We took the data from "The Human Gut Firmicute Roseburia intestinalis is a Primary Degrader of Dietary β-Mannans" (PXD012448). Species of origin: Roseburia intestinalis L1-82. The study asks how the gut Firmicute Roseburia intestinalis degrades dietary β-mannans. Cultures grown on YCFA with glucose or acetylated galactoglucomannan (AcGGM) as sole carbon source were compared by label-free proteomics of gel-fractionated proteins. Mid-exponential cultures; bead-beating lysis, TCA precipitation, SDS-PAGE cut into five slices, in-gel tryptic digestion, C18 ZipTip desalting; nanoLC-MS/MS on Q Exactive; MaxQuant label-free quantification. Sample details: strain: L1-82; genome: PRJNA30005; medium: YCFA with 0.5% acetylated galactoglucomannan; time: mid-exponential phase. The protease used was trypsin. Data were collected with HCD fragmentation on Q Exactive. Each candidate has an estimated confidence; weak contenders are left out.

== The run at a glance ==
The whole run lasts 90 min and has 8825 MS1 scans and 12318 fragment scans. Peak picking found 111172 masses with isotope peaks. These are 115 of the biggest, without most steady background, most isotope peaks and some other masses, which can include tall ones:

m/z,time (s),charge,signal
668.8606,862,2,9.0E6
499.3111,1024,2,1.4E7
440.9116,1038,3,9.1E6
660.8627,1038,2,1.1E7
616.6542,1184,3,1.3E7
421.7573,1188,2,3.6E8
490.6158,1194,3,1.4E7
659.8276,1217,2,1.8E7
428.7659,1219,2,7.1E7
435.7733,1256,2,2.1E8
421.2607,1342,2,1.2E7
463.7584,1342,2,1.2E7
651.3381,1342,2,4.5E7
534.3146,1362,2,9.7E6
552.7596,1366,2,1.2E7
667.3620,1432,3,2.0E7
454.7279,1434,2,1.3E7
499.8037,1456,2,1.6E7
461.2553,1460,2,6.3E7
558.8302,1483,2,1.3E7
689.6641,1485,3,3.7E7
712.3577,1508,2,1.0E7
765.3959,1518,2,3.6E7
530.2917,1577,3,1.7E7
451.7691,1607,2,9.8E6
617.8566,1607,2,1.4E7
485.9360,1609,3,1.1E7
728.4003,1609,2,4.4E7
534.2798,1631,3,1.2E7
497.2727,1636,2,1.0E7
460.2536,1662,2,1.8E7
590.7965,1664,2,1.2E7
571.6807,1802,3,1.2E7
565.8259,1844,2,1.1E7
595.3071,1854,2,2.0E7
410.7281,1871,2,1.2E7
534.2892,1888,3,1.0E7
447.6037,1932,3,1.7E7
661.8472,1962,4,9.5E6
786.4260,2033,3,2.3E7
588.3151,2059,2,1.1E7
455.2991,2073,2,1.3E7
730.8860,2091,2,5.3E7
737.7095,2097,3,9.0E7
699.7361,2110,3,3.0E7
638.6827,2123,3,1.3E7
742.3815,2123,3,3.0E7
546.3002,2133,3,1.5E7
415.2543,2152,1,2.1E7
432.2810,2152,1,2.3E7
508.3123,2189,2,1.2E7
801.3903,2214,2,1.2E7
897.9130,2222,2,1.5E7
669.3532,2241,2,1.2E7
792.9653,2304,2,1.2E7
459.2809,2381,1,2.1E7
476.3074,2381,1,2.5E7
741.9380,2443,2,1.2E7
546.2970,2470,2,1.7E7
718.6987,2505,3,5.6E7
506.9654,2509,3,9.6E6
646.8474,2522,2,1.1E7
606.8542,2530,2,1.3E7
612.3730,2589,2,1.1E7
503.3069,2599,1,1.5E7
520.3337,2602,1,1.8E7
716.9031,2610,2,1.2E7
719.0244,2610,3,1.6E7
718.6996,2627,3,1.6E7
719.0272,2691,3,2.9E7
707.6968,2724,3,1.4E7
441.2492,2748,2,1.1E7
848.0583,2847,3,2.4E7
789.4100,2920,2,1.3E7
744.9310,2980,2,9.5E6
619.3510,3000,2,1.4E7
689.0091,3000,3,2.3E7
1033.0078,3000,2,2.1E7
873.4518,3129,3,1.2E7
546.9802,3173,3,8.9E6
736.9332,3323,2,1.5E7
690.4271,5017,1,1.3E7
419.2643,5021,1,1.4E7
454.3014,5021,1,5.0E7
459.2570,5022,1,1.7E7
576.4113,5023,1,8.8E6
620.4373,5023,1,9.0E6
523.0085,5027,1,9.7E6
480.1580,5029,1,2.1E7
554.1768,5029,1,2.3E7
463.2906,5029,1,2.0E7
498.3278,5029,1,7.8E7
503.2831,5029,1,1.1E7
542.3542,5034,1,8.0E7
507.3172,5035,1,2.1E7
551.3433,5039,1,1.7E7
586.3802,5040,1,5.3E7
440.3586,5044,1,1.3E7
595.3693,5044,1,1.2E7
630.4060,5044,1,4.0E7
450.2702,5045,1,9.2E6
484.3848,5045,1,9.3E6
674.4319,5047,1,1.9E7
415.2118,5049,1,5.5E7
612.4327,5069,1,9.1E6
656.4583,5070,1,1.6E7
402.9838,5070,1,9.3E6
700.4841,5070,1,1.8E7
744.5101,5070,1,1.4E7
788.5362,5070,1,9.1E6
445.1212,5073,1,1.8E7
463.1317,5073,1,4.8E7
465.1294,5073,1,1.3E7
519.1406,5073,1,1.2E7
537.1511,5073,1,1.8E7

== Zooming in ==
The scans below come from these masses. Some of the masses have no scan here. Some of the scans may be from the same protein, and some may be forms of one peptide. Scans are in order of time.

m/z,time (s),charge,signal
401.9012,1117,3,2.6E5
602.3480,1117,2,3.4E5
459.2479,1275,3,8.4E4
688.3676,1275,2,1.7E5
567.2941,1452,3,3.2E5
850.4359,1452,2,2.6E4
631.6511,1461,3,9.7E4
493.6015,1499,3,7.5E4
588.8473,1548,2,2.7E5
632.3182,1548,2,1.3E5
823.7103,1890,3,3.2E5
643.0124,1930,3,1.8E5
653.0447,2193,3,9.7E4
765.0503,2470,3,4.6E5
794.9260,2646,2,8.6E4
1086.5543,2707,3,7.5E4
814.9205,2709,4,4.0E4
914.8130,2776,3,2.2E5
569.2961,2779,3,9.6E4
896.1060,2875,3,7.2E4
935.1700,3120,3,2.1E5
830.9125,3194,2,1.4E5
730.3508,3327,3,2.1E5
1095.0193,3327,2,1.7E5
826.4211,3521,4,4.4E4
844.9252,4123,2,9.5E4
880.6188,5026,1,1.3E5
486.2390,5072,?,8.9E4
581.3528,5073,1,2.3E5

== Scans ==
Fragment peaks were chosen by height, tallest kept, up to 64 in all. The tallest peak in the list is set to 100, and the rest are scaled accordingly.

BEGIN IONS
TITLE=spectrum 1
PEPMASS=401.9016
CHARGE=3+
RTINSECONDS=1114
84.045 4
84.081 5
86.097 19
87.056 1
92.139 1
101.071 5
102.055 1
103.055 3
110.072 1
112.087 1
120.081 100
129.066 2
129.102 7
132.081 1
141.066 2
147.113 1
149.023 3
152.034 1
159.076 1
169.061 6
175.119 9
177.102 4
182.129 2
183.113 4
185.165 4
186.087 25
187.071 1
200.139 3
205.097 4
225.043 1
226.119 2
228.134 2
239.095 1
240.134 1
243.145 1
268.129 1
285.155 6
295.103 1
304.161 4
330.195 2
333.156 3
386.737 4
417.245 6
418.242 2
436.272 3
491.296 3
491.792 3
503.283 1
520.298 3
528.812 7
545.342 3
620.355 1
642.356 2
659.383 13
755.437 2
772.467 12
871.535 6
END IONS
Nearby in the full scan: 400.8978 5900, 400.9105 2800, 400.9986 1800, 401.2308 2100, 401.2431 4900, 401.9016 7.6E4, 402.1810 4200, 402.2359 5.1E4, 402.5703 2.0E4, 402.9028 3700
What it could be:
- FGQVINKLER (very high)
Annotated peaks: 84.045 is imm E-H2O, 84.081 is imm K-NH3, 86.097 is imm L/I, 87.056 is imm N, 101.071 is imm Q, 102.055 is imm E, 112.087 is imm R-NH3, 120.081 is imm F, 175.119 is y1, 177.102 is a2, 186.087 is int GQ, 200.139 is int QV-CO, 205.097 is b2, 228.134 is int QV, 243.145 is int NK, 285.155 is int GQV, 304.161 is y2, 330.195 is y5++, 333.156 is b3, 386.737 is y6++, 417.245 is y3, 436.272 is y7++, 491.296 is y8-H2O++, 491.792 is y8-NH3++, 520.298 is y9-NH3++, 528.812 is y9++, 545.342 is y4, 642.356 is y5-NH3, 659.383 is y5, 755.437 is y6-NH3, 772.467 is y6, 871.535 is y7

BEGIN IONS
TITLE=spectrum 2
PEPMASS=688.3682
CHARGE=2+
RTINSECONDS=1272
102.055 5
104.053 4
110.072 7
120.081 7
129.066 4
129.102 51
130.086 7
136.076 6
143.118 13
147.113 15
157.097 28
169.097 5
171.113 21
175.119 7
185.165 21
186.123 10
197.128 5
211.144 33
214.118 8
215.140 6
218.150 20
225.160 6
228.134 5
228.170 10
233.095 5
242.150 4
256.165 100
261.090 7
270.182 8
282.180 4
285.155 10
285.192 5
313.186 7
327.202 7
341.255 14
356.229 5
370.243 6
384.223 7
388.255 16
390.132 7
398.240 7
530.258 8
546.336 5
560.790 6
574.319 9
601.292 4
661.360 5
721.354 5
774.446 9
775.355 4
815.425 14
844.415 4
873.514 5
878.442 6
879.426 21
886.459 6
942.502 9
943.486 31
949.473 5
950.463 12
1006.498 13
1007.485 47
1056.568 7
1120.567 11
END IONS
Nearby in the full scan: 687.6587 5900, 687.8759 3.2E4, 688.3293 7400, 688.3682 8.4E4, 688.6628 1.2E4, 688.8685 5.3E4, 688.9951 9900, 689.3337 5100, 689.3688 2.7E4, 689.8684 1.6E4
What it could be:
- MEELVLDSGVRK (high)
Annotated peaks: 102.055 is imm E, 104.053 is imm M, 129.102 is y1-H2O, 130.086 is y1-NH3, 147.113 is y1, 233.095 is a2, 261.090 is b2, 390.132 is b3, 546.336 is y5, 661.360 is y6, 774.446 is y7, 873.514 is y8
Another precursor seems to contribute: VGVIGAGTM(ox)GQGIAK (2+), giving 157.097 is b2, 218.150 is y2, 256.165 is b3, 388.255 is y4, 878.442 is y9, 949.473 is y10, 1006.498 is y11

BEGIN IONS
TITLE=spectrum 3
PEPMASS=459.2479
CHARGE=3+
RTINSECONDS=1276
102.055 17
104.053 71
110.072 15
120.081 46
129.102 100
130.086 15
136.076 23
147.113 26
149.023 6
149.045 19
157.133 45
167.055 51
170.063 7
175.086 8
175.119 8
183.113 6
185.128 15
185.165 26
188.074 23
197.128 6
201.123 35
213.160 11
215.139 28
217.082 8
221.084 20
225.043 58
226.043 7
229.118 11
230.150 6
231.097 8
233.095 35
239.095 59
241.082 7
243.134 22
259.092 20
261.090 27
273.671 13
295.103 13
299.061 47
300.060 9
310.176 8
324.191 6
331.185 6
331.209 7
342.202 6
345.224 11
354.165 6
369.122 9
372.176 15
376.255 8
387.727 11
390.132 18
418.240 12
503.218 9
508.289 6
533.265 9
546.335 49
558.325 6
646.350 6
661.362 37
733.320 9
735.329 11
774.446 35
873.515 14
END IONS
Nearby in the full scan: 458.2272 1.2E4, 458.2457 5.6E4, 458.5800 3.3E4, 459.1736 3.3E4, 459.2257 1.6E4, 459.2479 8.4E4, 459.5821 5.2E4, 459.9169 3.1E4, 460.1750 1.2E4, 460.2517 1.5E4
Same neutral mass as scan 2, at another charge and at about the same time. Recurring here: that scan's b2, b3, y1, y5, y6, y7 and y8.
What it could be:
- MEELVLDSGVRK (very high)
Annotated peaks: 102.055 is imm E, 104.053 is imm M, 129.102 is y1-H2O, 130.086 is y1-NH3, 147.113 is y1, 233.095 is a2, 261.090 is b2, 273.671 is y5++, 324.191 is int ELV-H2O, 331.185 is y6++, 342.202 is int ELV, 354.165 is int EEL-H2O, 372.176 is int EEL, 387.727 is y7++, 390.132 is b3, 503.218 is b4, 546.335 is y5, 558.325 is y10++, 661.362 is y6, 774.446 is y7, 873.515 is y8

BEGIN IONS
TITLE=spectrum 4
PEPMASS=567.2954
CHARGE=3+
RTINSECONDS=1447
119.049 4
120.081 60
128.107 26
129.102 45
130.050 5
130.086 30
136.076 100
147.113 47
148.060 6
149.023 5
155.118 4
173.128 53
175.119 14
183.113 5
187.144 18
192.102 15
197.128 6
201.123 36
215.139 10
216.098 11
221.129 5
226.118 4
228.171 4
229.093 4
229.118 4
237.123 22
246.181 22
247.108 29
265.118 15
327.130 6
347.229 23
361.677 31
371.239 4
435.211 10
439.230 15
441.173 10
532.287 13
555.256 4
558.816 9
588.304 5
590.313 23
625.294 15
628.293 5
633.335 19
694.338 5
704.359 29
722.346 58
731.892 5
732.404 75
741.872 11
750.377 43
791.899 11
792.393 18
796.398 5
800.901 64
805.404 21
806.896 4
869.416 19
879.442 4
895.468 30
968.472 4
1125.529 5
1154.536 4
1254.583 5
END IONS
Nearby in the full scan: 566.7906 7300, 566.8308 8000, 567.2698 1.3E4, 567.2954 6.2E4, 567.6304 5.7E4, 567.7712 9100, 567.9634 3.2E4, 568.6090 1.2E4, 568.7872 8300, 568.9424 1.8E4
What it could be:
- VTIRFDYTNNETVK (very high)
Annotated peaks: 120.081 is imm F, 129.102 is y1-H2O, 130.086 is y1-NH3, 136.076 is imm Y, 147.113 is y1, 173.128 is a2, 183.113 is b2-H2O, 187.144 is int TI-CO, 197.128 is int TI-H2O, 201.123 is b2, 215.139 is int TI, 216.098 is int TN, 228.171 is y2-H2O, 229.093 is int NN, 237.123 is int YT-CO, 246.181 is y2, 247.108 is int YT-H2O, 265.118 is int YT, 347.229 is y3, 371.239 is int TIR, 439.230 is b7-H2O++, 532.287 is int IRFD, 590.313 is y5, 704.359 is y6, 732.404 is b6, 750.377 is y12++, 791.899 is y13-H2O++, 792.393 is y13-NH3++, 800.901 is y13++, 805.404 is y7, 895.468 is b7, 968.472 is y8

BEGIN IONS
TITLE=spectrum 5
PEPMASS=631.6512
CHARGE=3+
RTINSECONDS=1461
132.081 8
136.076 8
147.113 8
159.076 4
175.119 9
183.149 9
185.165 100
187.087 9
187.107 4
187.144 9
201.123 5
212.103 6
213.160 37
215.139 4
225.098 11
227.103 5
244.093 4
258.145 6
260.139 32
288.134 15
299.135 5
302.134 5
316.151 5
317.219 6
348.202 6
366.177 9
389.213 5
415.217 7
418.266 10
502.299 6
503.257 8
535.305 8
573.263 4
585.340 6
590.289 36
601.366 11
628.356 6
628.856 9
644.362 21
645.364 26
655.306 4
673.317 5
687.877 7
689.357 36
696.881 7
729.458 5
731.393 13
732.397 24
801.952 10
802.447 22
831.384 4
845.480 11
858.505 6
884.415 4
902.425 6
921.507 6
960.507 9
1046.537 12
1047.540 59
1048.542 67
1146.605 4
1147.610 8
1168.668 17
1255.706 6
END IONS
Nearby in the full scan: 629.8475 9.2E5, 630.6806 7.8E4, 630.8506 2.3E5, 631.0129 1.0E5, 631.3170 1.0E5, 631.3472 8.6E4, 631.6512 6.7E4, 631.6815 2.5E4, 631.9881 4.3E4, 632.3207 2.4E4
What it could be:
- SGTDQLATGASTLVSNNQK via the M+1 peak (very high)
Annotated peaks: 147.113 is y1, 258.145 is y2-NH3, 389.213 is y3, 503.257 is y4, 573.263 is y5-NH3, 590.289 is y5, 655.306 is b7-H2O, 673.317 is b7, 689.357 is y6, 802.447 is y7, 831.384 is b9, 884.415 is b10-H2O, 902.425 is b10

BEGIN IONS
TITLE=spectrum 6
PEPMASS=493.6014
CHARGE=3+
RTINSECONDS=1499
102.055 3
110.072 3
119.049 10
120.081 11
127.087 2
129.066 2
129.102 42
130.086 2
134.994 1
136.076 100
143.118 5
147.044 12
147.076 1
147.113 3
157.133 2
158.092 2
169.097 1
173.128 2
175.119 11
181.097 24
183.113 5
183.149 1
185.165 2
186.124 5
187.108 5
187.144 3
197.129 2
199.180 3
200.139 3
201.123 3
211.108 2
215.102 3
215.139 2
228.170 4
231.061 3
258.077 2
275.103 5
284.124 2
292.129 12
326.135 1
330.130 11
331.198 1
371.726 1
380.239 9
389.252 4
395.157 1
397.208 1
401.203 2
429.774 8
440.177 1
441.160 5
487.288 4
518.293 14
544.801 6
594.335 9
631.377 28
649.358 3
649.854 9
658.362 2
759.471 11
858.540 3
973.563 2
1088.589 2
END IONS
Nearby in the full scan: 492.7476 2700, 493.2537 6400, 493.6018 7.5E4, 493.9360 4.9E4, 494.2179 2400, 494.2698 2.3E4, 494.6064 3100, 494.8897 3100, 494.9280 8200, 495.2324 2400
What it could be:
- YQVDDVKIETLR (very high)
Annotated peaks: 102.055 is imm E, 136.076 is imm Y, 158.092 is y1-NH3, 175.119 is y1, 186.124 is y3-H2O++, 187.108 is int VD-CO, 187.144 is int TL-CO, 197.129 is int TL-H2O, 215.102 is int VD, 215.139 is int TL, 228.170 is int VK, 231.061 is int DD, 275.103 is b2-NH3, 292.129 is b2, 330.130 is int VDD, 371.726 is y6-NH3++, 380.239 is y6++, 389.252 is y3, 429.774 is y7++, 487.288 is y8++, 518.293 is y4, 544.801 is y9++, 594.335 is y10++, 631.377 is y5, 649.358 is y11-H2O++, 649.854 is y11-NH3++, 658.362 is y11++, 759.471 is y6, 858.540 is y7, 973.563 is y8, 1088.589 is y9

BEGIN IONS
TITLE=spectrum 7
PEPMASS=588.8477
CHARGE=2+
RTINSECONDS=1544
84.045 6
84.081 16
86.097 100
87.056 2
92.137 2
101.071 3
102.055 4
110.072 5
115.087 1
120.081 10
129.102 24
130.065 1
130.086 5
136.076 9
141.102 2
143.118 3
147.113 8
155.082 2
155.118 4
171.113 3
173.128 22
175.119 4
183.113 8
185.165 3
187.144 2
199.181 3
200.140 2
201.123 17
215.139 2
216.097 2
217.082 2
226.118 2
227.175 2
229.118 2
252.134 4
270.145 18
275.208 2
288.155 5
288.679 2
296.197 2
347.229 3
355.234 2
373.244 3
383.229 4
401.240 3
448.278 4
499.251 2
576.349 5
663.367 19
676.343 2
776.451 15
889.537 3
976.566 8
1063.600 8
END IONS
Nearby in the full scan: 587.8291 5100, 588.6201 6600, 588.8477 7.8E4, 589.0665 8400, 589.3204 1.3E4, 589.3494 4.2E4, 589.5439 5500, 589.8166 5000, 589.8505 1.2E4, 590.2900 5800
What it could be:
- ISSLISQTSLK (very high)
Annotated peaks: 84.045 is imm Q-NH3, 84.081 is imm K-NH3, 86.097 is imm L/I, 101.071 is imm Q, 129.102 is y1-H2O, 130.086 is y1-NH3, 147.113 is y1, 173.128 is a2, 183.113 is b2-H2O, 199.181 is int LI-CO, 201.123 is b2, 216.097 is int SQ, 227.175 is int LI, 270.145 is b3-H2O, 288.155 is b3, 347.229 is y3, 373.244 is a4, 383.229 is b4-H2O, 401.240 is b4, 448.278 is y4, 663.367 is y6, 776.451 is y7, 889.537 is y8, 976.566 is y9, 1063.600 is y10

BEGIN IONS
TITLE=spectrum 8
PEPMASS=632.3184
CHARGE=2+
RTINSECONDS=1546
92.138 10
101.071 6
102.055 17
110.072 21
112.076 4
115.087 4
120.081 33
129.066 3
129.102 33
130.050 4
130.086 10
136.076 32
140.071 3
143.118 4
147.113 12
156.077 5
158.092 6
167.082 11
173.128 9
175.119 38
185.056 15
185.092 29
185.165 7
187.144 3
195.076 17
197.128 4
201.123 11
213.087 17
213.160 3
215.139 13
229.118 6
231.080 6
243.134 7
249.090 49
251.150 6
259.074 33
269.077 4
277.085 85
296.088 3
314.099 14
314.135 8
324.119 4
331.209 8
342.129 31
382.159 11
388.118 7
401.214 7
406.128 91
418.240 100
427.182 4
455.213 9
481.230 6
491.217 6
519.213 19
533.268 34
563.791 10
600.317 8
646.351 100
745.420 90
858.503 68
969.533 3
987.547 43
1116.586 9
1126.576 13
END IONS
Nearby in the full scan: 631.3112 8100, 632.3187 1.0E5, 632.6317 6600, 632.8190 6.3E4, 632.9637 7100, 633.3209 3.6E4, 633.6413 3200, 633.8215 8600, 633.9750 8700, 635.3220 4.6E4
What it could be:
- M(ox)EELVLDSGVR (very high)
Annotated peaks: 102.055 is imm E, 158.092 is y1-NH3, 175.119 is y1, 185.165 is int LV-CO, 201.123 is int LD-CO, 213.087 is b2-CH4SO, 213.160 is int LV, 215.139 is int EL-CO, 229.118 is int LD, 243.134 is int EL, 249.090 is a2, 259.074 is b2-H2O, 277.085 is b2, 331.209 is y3, 342.129 is b3-CH4SO, 388.118 is b3-H2O, 401.214 is y4-NH3, 406.128 is b3, 418.240 is y4, 455.213 is b4-CH4SO, 491.217 is a4, 519.213 is b4, 533.268 is y5, 600.317 is precursor-CH4SO++, 646.351 is y6, 745.420 is y7, 858.503 is y8, 969.533 is y9-H2O, 987.547 is y9, 1116.586 is y10

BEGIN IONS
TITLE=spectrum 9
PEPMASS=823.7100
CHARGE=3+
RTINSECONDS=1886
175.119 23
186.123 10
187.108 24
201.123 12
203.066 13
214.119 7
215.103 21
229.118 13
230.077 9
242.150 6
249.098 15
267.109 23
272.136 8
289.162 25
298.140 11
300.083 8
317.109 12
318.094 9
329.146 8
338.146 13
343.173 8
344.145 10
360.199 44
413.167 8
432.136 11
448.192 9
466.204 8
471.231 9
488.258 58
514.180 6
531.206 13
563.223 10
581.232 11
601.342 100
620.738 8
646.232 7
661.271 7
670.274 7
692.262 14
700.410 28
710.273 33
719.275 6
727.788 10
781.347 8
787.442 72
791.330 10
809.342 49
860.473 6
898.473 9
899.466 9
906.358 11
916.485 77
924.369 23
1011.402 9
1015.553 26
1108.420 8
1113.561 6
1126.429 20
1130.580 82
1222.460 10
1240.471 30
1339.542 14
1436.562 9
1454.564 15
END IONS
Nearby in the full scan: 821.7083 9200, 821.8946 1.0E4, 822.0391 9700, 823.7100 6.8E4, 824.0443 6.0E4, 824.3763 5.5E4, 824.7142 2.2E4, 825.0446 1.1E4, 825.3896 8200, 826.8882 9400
What it could be:
- EHAQDEVDSDNVDVESVLQANR (very high)
Annotated peaks: 175.119 is y1, 186.123 is int NV-CO, 187.108 is int SV, 201.123 is int EV-CO, 203.066 is int DS, 214.119 is int NV, 215.103 is int VD, 229.118 is int EV, 230.077 is int DN, 242.150 is int LQ, 249.098 is b2-H2O, 267.109 is b2, 272.136 is y2-NH3, 289.162 is y2, 300.083 is int DSD-H2O, 317.109 is int SDN, 318.094 is int DSD, 329.146 is int DNV, 338.146 is b3, 343.173 is y3-NH3, 344.145 is int DEV, 360.199 is y3, 432.136 is int DSDN, 448.192 is b4-H2O, 466.204 is b4, 471.231 is y4-NH3, 488.258 is y4, 563.223 is b5-H2O, 581.232 is b5, 601.342 is y5, 620.738 is b11++, 661.271 is b12-H2O++, 670.274 is b12++, 692.262 is b6-H2O, 700.410 is y6, 710.273 is b6, 719.275 is b13-NH3++, 727.788 is b13++, 781.347 is a7, 787.442 is y7, 791.330 is b7-H2O, 809.342 is b7, 898.473 is y8-H2O, 899.466 is y8-NH3, 906.358 is b8-H2O, 916.485 is y8, 924.369 is b8, 1011.402 is b9, 1015.553 is y9, 1108.420 is b10-H2O, 1113.561 is y10-NH3, 1126.429 is b10, 1130.580 is y10, 1222.460 is b11-H2O, 1240.471 is b11, 1339.542 is b12, 1436.562 is b13-H2O, 1454.564 is b13

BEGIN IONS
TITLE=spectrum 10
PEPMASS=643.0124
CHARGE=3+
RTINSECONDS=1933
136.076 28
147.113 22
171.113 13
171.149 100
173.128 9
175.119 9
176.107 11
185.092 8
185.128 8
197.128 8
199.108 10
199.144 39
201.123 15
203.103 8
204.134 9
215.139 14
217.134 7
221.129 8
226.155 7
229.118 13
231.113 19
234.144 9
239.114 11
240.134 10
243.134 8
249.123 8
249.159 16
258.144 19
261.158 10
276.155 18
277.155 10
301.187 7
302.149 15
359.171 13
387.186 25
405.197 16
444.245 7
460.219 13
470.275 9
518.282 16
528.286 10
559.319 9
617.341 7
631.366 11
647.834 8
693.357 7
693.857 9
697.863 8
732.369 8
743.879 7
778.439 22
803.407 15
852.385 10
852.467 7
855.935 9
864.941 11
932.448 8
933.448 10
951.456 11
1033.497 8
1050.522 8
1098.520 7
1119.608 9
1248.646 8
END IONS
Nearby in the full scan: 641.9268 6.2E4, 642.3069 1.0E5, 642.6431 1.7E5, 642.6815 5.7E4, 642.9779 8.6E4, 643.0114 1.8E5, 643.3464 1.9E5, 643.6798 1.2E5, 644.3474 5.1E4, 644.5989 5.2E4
What it could be:
- VVEITHENQVFLIEEK (very high)
Annotated peaks: 147.113 is y1, 171.149 is a2, 197.128 is int IT-H2O, 199.144 is b2, 201.123 is int VE-CO, 203.103 is y3++, 215.139 is int IT, 229.118 is int VE, 239.114 is int TH, 243.134 is int EI, 258.144 is y2-H2O, 261.158 is int FL, 276.155 is y2, 387.186 is y3-H2O, 405.197 is y3, 518.282 is y4, 631.366 is y5, 693.357 is y11++, 693.857 is y11++ 13C, 743.879 is y12++, 778.439 is y6, 855.935 is y14-H2O++, 864.941 is y14++, 1033.497 is b9-NH3, 1050.522 is b9, 1119.608 is y9, 1248.646 is y10

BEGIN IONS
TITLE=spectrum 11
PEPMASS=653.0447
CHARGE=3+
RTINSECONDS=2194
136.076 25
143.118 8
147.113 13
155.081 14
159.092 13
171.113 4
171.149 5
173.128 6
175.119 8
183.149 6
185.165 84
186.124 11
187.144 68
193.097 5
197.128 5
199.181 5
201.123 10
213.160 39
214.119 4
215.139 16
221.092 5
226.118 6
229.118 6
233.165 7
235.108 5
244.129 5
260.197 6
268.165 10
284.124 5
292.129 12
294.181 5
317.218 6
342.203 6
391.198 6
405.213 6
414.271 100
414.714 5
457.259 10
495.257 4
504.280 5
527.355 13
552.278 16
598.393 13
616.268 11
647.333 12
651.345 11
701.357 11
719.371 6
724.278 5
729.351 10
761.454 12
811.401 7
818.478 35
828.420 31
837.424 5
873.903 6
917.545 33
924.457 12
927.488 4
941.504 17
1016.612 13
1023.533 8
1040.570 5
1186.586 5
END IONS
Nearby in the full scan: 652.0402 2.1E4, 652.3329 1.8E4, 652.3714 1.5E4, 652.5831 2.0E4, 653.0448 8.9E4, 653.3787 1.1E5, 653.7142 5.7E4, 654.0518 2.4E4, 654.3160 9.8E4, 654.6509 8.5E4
What it could be:
- VISDGKNNIVVGYALPGLK (very high)
Annotated peaks: 136.076 is imm Y, 143.118 is int GL-CO, 147.113 is y1, 155.081 is int PG, 171.113 is int GL, 173.128 is int IS-CO, 185.165 is a2, 186.124 is int GK, 193.097 is int GY-CO, 201.123 is int IS, 213.160 is b2, 221.092 is int GY, 235.108 is int YA, 260.197 is y2, 268.165 is int LPG, 292.129 is int GYA, 317.218 is y3, 391.198 is int VGYA, 405.213 is int GYAL, 414.271 is y4, 414.714 is b8++, 527.355 is y5, 598.393 is y6, 761.454 is y7, 811.401 is b8-NH3, 818.478 is y8, 828.420 is b8, 917.545 is y9, 941.504 is b9, 1016.612 is y10, 1040.570 is b10

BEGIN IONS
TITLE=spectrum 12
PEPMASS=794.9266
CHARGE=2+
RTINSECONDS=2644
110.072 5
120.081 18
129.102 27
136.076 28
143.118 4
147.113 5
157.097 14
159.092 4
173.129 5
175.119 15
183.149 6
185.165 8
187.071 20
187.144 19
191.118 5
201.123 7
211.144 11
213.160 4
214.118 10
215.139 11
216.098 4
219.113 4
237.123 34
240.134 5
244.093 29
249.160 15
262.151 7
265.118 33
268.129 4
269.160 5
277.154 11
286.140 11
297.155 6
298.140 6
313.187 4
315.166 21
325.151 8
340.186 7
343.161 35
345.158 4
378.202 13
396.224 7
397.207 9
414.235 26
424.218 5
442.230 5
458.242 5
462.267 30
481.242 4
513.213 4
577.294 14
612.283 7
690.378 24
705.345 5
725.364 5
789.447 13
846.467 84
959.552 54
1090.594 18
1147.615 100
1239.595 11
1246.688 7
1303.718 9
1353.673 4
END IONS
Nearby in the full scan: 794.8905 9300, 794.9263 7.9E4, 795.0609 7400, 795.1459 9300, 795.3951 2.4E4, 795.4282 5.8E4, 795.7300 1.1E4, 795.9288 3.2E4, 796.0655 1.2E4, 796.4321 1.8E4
What it could be:
- VGEGVGMIGVIDTVSR (very high)
Annotated peaks: 129.102 is a2, 157.097 is b2, 173.129 is int TV-CO, 175.119 is y1, 185.165 is int VI-CO, 187.071 is int GE, 201.123 is int TV, 213.160 is int VI, 214.118 is int GVG, 244.093 is int GEG, 262.151 is y2, 268.129 is b3-H2O, 286.140 is b3, 315.166 is a4, 325.151 is b4-H2O, 343.161 is b4, 345.158 is int GVGM, 414.235 is a5, 424.218 is b5-H2O, 442.230 is b5, 462.267 is y4, 481.242 is b6-H2O, 577.294 is y5, 612.283 is b7-H2O, 690.378 is y6, 725.364 is b8-H2O, 789.447 is y7, 846.467 is y8, 959.552 is y9, 1090.594 is y10, 1147.615 is y11, 1246.688 is y12

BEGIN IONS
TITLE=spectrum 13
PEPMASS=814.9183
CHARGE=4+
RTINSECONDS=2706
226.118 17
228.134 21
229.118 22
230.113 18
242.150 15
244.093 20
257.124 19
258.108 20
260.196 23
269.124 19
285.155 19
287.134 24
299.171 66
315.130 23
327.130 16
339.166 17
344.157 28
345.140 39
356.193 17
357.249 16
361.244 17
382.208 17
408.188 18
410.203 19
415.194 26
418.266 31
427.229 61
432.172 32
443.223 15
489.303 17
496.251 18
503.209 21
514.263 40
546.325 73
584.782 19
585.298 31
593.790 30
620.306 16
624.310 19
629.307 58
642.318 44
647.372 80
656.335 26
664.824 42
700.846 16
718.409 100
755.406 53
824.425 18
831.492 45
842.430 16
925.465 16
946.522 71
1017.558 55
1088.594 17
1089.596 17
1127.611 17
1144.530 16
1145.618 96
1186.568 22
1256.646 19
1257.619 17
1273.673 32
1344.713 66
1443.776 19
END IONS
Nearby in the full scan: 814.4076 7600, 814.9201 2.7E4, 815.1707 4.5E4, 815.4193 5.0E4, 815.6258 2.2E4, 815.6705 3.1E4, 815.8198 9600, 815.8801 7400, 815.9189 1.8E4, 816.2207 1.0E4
What it could be:
- VAQGASQLSTGADAAAAGSAQVAQGAADLATGAGTLK (very high)
Annotated peaks: 228.134 is int QV, 229.118 is int DL, 230.113 is int TGA, 242.150 is int QL, 244.093 is int GAD, 257.124 is int AQG, 258.108 is int ADA, 260.196 is y2, 269.124 is int ASQ-H2O, 285.155 is int AAAA, 287.134 is int ASQ, 299.171 is b3, 315.130 is int GADA, 339.166 is b4-NH3, 344.157 is int QGAS, 345.140 is int TGAD, 356.193 is b4, 361.244 is y3, 410.203 is b5-NH3, 418.266 is y4, 427.229 is b5, 489.303 is y5, 496.251 is b6-H2O, 514.263 is b6, 546.325 is y6, 624.310 is b7-H2O, 642.318 is b7, 647.372 is y7, 718.409 is y8, 755.406 is b8, 824.425 is b9-H2O, 831.492 is y9, 842.430 is b9, 925.465 is b10-H2O, 946.522 is y10, 1017.558 is y11, 1088.594 is y12, 1089.596 is y12 13C, 1127.611 is y13-H2O, 1145.618 is y13, 1186.568 is b13, 1256.646 is y14-NH3, 1273.673 is y14, 1344.713 is y15, 1443.776 is y16

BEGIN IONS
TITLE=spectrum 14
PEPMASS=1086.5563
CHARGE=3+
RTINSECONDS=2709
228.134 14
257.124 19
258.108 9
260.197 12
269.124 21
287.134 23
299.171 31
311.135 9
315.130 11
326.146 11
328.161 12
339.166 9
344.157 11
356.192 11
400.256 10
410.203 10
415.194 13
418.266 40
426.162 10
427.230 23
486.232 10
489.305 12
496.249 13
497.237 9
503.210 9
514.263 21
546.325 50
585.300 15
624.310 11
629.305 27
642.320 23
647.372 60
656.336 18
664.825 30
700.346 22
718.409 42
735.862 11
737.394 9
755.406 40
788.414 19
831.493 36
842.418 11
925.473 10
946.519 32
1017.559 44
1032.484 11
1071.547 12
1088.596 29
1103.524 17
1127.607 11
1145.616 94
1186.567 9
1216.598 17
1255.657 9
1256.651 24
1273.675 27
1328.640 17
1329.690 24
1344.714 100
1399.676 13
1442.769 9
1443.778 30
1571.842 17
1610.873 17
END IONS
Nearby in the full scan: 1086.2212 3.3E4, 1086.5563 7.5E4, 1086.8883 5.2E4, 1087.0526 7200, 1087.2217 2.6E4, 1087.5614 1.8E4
What it could be:
- VAQGASQLSTGADAAAAGSAQVAQGAADLATGAGTLK via the M+1 peak (very high)
Annotated peaks: 228.134 is int QV, 257.124 is int AQG, 258.108 is int ADA, 260.197 is y2, 269.124 is int ASQ-H2O, 287.134 is int ASQ, 299.171 is b3, 315.130 is int GADA, 328.161 is int AQGA, 339.166 is b4-NH3, 344.157 is int QGAS, 356.192 is b4, 400.256 is y4-H2O, 410.203 is b5-NH3, 418.266 is y4, 427.230 is b5, 489.305 is y5, 496.249 is b6-H2O, 497.237 is b6-NH3, 514.263 is b6, 546.325 is y6, 624.310 is b7-H2O, 642.320 is b7, 647.372 is y7, 718.409 is y8, 737.394 is b8-H2O, 755.406 is b8, 831.493 is y9, 925.473 is b10-H2O, 946.519 is y10, 1017.559 is y11, 1071.547 is b12, 1088.596 is y12, 1127.607 is y13-H2O, 1145.616 is y13, 1186.567 is b13, 1255.657 is y14-H2O, 1256.651 is y14-NH3, 1273.675 is y14, 1328.640 is b15, 1344.714 is y15, 1399.676 is b16, 1443.778 is y16, 1571.842 is y17

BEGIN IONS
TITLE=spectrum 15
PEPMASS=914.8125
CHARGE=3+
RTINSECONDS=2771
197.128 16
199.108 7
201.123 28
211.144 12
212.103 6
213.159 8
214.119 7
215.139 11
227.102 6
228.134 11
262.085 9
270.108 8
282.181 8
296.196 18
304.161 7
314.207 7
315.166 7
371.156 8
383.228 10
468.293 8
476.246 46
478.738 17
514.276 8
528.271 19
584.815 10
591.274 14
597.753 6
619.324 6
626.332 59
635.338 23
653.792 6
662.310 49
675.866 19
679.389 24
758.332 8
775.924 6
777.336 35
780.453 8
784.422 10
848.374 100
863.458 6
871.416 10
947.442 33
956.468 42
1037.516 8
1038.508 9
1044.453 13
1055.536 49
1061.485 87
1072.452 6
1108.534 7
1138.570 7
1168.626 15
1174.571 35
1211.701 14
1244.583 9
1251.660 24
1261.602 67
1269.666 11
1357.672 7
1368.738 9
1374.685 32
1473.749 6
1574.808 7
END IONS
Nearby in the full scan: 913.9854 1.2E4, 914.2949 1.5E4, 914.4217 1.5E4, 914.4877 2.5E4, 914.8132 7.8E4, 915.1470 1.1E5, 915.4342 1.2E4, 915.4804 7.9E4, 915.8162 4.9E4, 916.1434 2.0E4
What it could be:
- IAIKNEDGDVITVLSINVADADTAER (very high)
Annotated peaks: 197.128 is int IT-H2O, 201.123 is int TV, 213.159 is int VI, 214.119 is int NV, 215.139 is int IT, 228.134 is int IN, 296.196 is int VIT-H2O, 304.161 is y2, 314.207 is int VIT, 315.166 is int SIN, 476.246 is y4, 478.738 is b9++, 528.271 is b10++, 584.815 is b11++, 591.274 is y5, 626.332 is b12-H2O++, 635.338 is b12++, 662.310 is y6, 675.866 is b13-H2O++, 775.924 is b15-H2O++, 777.336 is y7, 784.422 is b7, 848.374 is y8, 947.442 is y9, 956.468 is b9, 1037.516 is y20++, 1038.508 is b10-NH3, 1044.453 is y10-NH3, 1055.536 is b10, 1061.485 is y10, 1168.626 is b11, 1174.571 is y11, 1244.583 is y12-NH3, 1251.660 is b12-H2O, 1261.602 is y12, 1269.666 is b12, 1368.738 is b13, 1374.685 is y13, 1473.749 is y14, 1574.808 is y15

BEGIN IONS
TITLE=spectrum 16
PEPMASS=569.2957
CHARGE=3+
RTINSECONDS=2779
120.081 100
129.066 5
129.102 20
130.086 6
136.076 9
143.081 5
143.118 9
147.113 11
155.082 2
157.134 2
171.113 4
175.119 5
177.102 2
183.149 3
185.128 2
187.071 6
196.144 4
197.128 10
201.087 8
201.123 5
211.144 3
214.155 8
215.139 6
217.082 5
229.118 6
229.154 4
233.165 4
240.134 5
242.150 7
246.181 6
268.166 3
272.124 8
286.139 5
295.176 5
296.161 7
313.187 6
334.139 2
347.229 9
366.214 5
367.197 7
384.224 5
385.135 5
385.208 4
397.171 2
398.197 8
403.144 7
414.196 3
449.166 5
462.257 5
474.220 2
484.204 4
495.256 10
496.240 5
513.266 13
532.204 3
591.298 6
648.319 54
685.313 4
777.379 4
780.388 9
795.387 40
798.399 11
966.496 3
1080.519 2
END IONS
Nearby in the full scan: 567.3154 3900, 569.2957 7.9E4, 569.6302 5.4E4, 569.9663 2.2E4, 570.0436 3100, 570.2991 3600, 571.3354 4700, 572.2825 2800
What it could be:
- QIAAEIDGLFGEDTVK (very high)
Annotated peaks: 120.081 is imm F, 129.102 is y1-H2O, 130.086 is y1-NH3, 143.081 is int AA, 143.118 is int GL-CO, 147.113 is y1, 157.134 is int IA-CO, 171.113 is int GL, 185.128 is int IA, 187.071 is int GE, 201.087 is int AE, 201.123 is int TV, 214.155 is a2, 217.082 is int DT, 229.118 is int ID, 229.154 is y2-NH3, 242.150 is b2, 246.181 is y2, 272.124 is int AAE, 286.139 is int IDG, 295.176 is b3-H2O, 296.161 is b3-NH3, 313.187 is b3, 334.139 is int FGE, 347.229 is y3, 366.214 is b4-H2O, 367.197 is b4-NH3, 384.224 is b4, 385.208 is int IAAE, 398.197 is y7++, 403.144 is int GEDT, 449.166 is int FGED, 462.257 is y4, 495.256 is b5-H2O, 496.240 is b5-NH3, 513.266 is b5, 591.298 is y5, 648.319 is y6, 777.379 is y7-H2O, 780.388 is b8-H2O, 795.387 is y7, 798.399 is b8, 1080.519 is y10

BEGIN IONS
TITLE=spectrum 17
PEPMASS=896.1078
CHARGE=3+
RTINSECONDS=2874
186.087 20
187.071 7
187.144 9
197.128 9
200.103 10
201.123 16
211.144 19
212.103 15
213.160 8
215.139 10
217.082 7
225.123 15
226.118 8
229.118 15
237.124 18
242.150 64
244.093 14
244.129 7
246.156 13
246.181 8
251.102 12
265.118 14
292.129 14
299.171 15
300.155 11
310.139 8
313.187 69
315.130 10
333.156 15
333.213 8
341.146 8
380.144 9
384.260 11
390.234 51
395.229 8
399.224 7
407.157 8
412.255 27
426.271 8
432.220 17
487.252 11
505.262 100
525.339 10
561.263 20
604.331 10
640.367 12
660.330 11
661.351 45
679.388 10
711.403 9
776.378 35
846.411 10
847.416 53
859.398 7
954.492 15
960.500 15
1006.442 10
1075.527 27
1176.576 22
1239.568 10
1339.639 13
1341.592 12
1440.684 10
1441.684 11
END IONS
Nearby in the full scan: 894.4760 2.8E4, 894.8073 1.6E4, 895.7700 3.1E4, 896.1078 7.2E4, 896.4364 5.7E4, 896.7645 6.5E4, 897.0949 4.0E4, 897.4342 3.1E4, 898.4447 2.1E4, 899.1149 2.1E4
What it could be:
- IQAVLDAGADYQTYTDIADGVN(deam)GSVK via the M+1 peak (high)
Annotated peaks: 187.071 is int DA, 200.103 is int QA, 201.123 is int LD-CO, 213.160 is int VL, 217.082 is int TD, 225.123 is b2-NH3, 229.118 is int LD, 237.124 is int TY-CO, 242.150 is b2, 244.093 is int DAG, 244.129 is y5-H2O++, 246.181 is y2, 265.118 is int TY, 292.129 is int YQ, 299.171 is int QAV, 300.155 is int LDA, 313.187 is b3, 315.130 is int DAGA, 333.213 is y3, 380.144 is int YTD, 384.260 is a4, 390.234 is y4, 395.229 is b4-NH3, 399.224 is int AVLD, 407.157 is int DYQ, 412.255 is b4, 487.252 is y5-H2O, 505.262 is y5, 525.339 is b5, 604.331 is y6, 640.367 is b6, 661.351 is y7, 711.403 is b7, 776.378 is y8, 847.416 is y9, 954.492 is b10, 960.500 is y10, 1075.527 is y11, 1176.576 is y12, 1339.639 is y13, 1440.684 is y14, 1441.684 is y14 13C

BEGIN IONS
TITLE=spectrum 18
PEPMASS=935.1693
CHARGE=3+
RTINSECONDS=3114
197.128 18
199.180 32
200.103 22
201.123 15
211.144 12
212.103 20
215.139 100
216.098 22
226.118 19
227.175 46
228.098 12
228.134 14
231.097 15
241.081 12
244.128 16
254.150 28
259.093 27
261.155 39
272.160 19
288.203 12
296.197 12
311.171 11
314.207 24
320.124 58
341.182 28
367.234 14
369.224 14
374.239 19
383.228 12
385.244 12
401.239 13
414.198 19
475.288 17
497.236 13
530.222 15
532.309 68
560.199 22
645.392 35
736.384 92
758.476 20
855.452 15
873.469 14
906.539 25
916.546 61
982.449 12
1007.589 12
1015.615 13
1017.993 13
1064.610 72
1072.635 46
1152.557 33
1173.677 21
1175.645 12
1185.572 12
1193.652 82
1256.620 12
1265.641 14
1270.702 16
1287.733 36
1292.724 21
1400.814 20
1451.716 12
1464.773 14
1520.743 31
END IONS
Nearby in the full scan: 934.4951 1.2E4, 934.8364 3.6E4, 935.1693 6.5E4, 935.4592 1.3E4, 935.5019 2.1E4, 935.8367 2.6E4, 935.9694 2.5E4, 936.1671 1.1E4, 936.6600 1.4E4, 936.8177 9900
What it could be:
- TLVSGTQSVSDGAAQLNTGVGTLIGTLNK via the M+1 peak (very high)
Annotated peaks: 197.128 is b2-H2O, 199.180 is int LI-CO, 200.103 is int AQ, 215.139 is b2, 216.098 is int QS, 227.175 is int LI, 228.134 is int LN, 244.128 is y2-NH3, 254.150 is int GTL-H2O, 261.155 is y2, 272.160 is int GTL, 296.197 is b3-H2O, 314.207 is b3, 374.239 is y3, 383.228 is b4-H2O, 385.244 is int GTLI, 401.239 is b4, 475.288 is y4, 532.309 is y5, 645.392 is y6, 758.476 is y7, 855.452 is b9-H2O, 873.469 is b9, 916.546 is y9, 1015.615 is y10, 1072.635 is y11, 1173.677 is y12, 1185.572 is b13-H2O, 1256.620 is b14-H2O, 1270.702 is y13-NH3, 1287.733 is y13, 1400.814 is y14

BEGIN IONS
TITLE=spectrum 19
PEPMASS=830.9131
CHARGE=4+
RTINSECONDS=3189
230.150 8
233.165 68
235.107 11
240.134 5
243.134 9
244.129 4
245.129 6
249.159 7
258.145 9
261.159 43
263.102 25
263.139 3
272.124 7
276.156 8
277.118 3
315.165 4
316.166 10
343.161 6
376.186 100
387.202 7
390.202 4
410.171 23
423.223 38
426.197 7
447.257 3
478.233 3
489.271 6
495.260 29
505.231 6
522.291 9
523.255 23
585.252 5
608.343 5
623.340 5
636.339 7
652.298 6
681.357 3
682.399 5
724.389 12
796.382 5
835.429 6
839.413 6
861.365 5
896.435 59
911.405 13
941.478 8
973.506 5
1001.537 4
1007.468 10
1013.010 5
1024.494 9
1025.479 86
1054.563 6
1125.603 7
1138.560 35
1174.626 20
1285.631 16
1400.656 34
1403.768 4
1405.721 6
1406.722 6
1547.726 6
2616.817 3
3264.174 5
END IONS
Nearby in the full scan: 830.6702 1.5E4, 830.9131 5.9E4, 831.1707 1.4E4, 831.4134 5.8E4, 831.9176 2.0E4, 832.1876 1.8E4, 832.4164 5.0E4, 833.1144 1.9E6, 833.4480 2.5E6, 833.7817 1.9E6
What it could be:
- TKIDGKEEEIYVPFAAISGM(ox)VLDDSFSNVK via the M+2 peak (high)
Annotated peaks: 230.150 is b2, 258.145 is b5++, 447.257 is y4, 681.357 is y6, 796.382 is y7, 911.405 is y8, 1007.468 is y9-NH3, 1024.494 is y9, 1405.721 is b12, 1406.722 is b12 13C

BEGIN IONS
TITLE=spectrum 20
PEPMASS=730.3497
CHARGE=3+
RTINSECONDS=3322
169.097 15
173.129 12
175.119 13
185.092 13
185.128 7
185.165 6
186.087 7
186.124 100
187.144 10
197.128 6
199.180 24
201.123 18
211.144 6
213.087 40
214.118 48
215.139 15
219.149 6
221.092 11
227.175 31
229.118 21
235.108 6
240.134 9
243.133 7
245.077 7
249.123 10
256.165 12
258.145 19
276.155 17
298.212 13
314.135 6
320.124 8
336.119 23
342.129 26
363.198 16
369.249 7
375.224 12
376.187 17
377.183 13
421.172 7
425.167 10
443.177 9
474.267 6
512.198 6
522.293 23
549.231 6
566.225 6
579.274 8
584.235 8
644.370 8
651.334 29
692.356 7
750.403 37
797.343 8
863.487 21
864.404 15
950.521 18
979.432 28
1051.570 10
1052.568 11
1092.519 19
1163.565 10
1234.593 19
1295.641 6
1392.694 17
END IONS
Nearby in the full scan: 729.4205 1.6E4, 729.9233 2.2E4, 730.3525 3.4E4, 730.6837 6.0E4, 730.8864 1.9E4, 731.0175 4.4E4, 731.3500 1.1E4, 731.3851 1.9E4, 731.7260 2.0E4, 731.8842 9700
What it could be:
- NVYGDFTPDETSLVEFVEK (very high)
Annotated peaks: 186.124 is a2, 214.118 is b2, 258.145 is y2-H2O, 276.155 is y2, 314.135 is int TPD, 320.124 is int GDF, 336.119 is int YGD, 342.129 is int PDE, 375.224 is y3, 376.187 is int VEF, 377.183 is b3, 421.172 is int GDFT, 443.177 is int TPDE, 522.293 is y4, 549.231 is b5, 651.334 is y5, 750.403 is y6, 797.343 is b7, 863.487 is y7, 950.521 is y8, 1051.570 is y9, 1052.568 is y9 13C, 1295.641 is y11, 1392.694 is y12

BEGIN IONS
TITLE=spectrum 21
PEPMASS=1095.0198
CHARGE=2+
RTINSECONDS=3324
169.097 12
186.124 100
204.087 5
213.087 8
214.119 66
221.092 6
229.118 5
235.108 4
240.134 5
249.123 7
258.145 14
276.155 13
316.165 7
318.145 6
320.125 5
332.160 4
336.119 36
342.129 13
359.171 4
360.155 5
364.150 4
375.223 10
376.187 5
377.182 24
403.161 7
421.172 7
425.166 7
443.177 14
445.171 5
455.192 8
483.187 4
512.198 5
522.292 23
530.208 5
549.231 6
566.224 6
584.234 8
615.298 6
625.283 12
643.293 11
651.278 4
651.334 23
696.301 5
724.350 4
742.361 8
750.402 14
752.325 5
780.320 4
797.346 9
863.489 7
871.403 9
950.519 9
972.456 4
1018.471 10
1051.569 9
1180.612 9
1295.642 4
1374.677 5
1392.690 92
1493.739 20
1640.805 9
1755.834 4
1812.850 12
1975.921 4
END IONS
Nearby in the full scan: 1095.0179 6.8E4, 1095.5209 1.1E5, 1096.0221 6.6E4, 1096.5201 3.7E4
Same neutral mass as scan 20, in a different charge state and at about the same time. Shared peaks include scan 20's y4, y5, y6, y7, y8, y9, y11 and y12.
What it could be:
- NVYGDFTPDETSLVEFVEK (very high)
Annotated peaks: 186.124 is a2, 213.087 is int PD, 214.119 is b2, 221.092 is int YG, 229.118 is int VE, 249.123 is int FT, 258.145 is y2-H2O, 276.155 is y2, 320.125 is int GDF, 336.119 is int YGD, 342.129 is int PDE, 359.171 is b3-H2O, 360.155 is b3-NH3, 364.150 is int DFT, 375.223 is y3, 376.187 is int VEF, 377.182 is b3, 421.172 is int GDFT, 443.177 is int TPDE, 483.187 is int YGDF, 522.292 is y4, 530.208 is int PDETS, 549.231 is b5, 643.293 is int PDETSL, 651.334 is y5, 696.301 is b6, 750.402 is y6, 780.320 is b7-NH3, 797.346 is b7, 863.489 is y7, 950.519 is y8, 1051.569 is y9, 1180.612 is y10, 1295.642 is y11, 1374.677 is y12-H2O, 1392.690 is y12, 1493.739 is y13, 1640.805 is y14, 1755.834 is y15, 1812.850 is y16, 1975.921 is y17

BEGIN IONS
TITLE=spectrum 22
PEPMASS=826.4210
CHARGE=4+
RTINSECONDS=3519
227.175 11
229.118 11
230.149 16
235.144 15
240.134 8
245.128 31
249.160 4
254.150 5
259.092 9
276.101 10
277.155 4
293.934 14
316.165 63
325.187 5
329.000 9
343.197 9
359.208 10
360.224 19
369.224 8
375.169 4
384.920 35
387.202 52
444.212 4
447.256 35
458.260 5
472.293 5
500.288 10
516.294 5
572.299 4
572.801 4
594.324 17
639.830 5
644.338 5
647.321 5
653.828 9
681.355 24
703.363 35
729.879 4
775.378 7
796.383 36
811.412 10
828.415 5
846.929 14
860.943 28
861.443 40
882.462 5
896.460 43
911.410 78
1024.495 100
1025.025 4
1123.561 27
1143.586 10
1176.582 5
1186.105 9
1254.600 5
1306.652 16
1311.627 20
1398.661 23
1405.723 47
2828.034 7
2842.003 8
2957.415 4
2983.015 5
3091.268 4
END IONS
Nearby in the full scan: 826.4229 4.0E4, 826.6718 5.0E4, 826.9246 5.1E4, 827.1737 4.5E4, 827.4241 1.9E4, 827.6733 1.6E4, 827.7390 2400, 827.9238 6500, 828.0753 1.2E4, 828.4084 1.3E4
What it could be:
- TKIDGKEEEIYVPFAAISGMVLDDSFSNVK (very high)
Annotated peaks: 229.118 is int ID, 230.149 is b2, 245.128 is int PF, 249.160 is int IY-CO, 259.092 is int EE, 276.101 is int SGM, 277.155 is int IY, 316.165 is int PFA, 343.197 is y3-NH3, 360.224 is y3, 375.169 is int SGMV, 387.202 is int PFAA, 444.212 is int GKEE, 447.256 is y4, 458.260 is b4, 500.288 is int PFAAI, 572.299 is b10++, 572.801 is b10++ 13C, 594.324 is y5, 653.828 is b11++, 681.355 is y6, 703.363 is b12++, 796.383 is y7, 860.943 is b15++, 861.443 is b15++ 13C, 896.460 is b16++, 911.410 is y8, 1024.495 is y9, 1025.025 is b19++, 1123.561 is y10, 1143.586 is b10, 1254.600 is y11, 1306.652 is b11, 1311.627 is y12, 1398.661 is y13, 1405.723 is b12

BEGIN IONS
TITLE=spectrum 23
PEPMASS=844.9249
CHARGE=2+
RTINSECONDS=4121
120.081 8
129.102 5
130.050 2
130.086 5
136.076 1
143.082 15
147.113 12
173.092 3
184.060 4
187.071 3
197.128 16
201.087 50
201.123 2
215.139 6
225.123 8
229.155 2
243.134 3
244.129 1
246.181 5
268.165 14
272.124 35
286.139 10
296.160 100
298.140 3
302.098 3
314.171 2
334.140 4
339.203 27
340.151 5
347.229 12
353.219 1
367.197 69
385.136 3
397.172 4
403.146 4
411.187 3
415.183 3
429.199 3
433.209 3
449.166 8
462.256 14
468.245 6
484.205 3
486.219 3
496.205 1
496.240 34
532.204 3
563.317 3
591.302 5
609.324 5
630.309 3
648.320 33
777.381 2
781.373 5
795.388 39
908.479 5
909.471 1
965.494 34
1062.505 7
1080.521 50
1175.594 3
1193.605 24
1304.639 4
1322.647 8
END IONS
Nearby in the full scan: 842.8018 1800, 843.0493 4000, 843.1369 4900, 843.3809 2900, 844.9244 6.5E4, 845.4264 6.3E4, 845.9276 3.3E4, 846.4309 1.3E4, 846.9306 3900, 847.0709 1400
Against scan 16, this peptide measures about 17.03 Da lighter. The peaks in common include scan 16's y1, y2, y3, y4, y5, y6, y7 and y10. Moved by the same mass: scan 16's b2 to 225.123, b3 to 296.160, b4 to 367.197, b5 to 496.240, b8 to 781.373.
What it could be:
- (pyro)-QIAAEIDGLFGEDTVK (very high)
Annotated peaks: 120.081 is imm F, 129.102 is y1-H2O, 130.086 is y1-NH3, 143.082 is int AA, 147.113 is y1, 173.092 is int AE-CO, 187.071 is int GE, 197.128 is a2, 201.087 is int AE, 201.123 is int TV, 215.139 is int EI-CO, 225.123 is b2, 229.155 is y2-NH3, 243.134 is int EI, 246.181 is y2, 268.165 is a3, 272.124 is int AAE, 286.139 is int IDG, 296.160 is b3, 302.098 is int GED, 314.171 is int AEI, 334.140 is int FGE, 339.203 is a4, 347.229 is y3, 367.197 is b4, 403.146 is int GEDT, 415.183 is int EIDG, 429.199 is int AEID, 433.209 is int DGLF, 449.166 is int FGED, 462.256 is y4, 468.245 is a5, 496.240 is b5, 591.302 is y5, 609.324 is b6, 630.309 is y6-H2O, 648.320 is y6, 777.381 is y7-H2O, 781.373 is b8, 795.388 is y7, 908.479 is y8, 965.494 is y9, 1062.505 is y10-H2O, 1080.521 is y10, 1175.594 is y11-H2O, 1193.605 is y11, 1304.639 is y12-H2O, 1322.647 is y12

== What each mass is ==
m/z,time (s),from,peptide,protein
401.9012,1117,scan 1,FGQVINKLER,Tail assembly chaperone (C7GBZ8)
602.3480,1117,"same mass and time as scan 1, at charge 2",FGQVINKLER,Tail assembly chaperone (C7GBZ8)
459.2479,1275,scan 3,MEELVLDSGVRK,Tail assembly chaperone (C7GBZ8)
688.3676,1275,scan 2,MEELVLDSGVRK,Tail assembly chaperone (C7GBZ8)
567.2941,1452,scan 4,VTIRFDYTNNETVK,Chromosome partition protein Smc (C7G8J1)
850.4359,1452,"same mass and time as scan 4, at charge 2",VTIRFDYTNNETVK,Chromosome partition protein Smc (C7G8J1)
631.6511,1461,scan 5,SGTDQLATGASTLVSNNQK via the M+1 peak,Chromosome partition protein Smc (C7G8J1)
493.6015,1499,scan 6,YQVDDVKIETLR,Metallo-beta-lactamase domain-containing protein (C7G836)
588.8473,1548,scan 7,ISSLISQTSLK,Chromosome partition protein Smc (C7G8J1)
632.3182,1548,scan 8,M(ox)EELVLDSGVR,Tail assembly chaperone (C7GBZ8)
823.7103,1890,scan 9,EHAQDEVDSDNVDVESVLQANR,Tail assembly chaperone (C7GBZ8)
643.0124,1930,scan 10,VVEITHENQVFLIEEK,Metallo-beta-lactamase domain-containing protein (C7G836)
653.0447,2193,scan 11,VISDGKNNIVVGYALPGLK,Chromosome partition protein Smc (C7G8J1)
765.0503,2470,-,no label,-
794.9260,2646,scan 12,VGEGVGMIGVIDTVSR,Chromosome partition protein Smc (C7G8J1)
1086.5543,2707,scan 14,VAQGASQLSTGADAAAAGSAQVAQGAADLATGAGTLK via the M+1 peak,Chromosome partition protein Smc (C7G8J1)
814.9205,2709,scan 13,VAQGASQLSTGADAAAAGSAQVAQGAADLATGAGTLK,Chromosome partition protein Smc (C7G8J1)
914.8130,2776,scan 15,IAIKNEDGDVITVLSINVADADTAER,Tail assembly chaperone (C7GBZ8)
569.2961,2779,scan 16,QIAAEIDGLFGEDTVK,Tail assembly chaperone (C7GBZ8)
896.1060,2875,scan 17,IQAVLDAGADYQTYTDIADGVN(deam)GSVK via the M+1 peak,Chromosome partition protein Smc (C7G8J1)
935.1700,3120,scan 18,TLVSGTQSVSDGAAQLNTGVGTLIGTLNK via the M+1 peak,Chromosome partition protein Smc (C7G8J1)
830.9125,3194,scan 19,TKIDGKEEEIYVPFAAISGM(ox)VLDDSFSNVK via the M+2 peak,Chromosome partition protein Smc (C7G8J1)
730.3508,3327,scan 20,NVYGDFTPDETSLVEFVEK,Tail assembly chaperone (C7GBZ8)
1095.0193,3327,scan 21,NVYGDFTPDETSLVEFVEK,Tail assembly chaperone (C7GBZ8)
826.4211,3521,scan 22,TKIDGKEEEIYVPFAAISGMVLDDSFSNVK,Chromosome partition protein Smc (C7G8J1)
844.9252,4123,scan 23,(pyro)-QIAAEIDGLFGEDTVK,Tail assembly chaperone (C7GBZ8)
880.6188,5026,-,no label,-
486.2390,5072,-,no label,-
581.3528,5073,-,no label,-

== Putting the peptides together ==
- Scans 1, 2, 3, 8, 9, 15, 16, 20, 21 and 23: 7 peptides of Tail assembly chaperone (RIL182_02237, C7GBZ8). These scans cover residues 1-48, 63-84 and 92-126 of its 155 residues.
- Scans 4, 5, 7, 11, 12, 13, 14, 17, 18, 19 and 22: 9 peptides of Chromosome partition protein Smc (smc_6, C7G8J1). These scans cover residues 194-237, 243-261, 498-526, 608-634, 662-698, 783-801 and 860-885 of its 897 residues.
- Scans 6 and 10: 2 peptides of Metallo-beta-lactamase domain-containing protein (RIL182_01597, C7G836). These scans cover residues 111-122 and 236-251 of its 251 residues.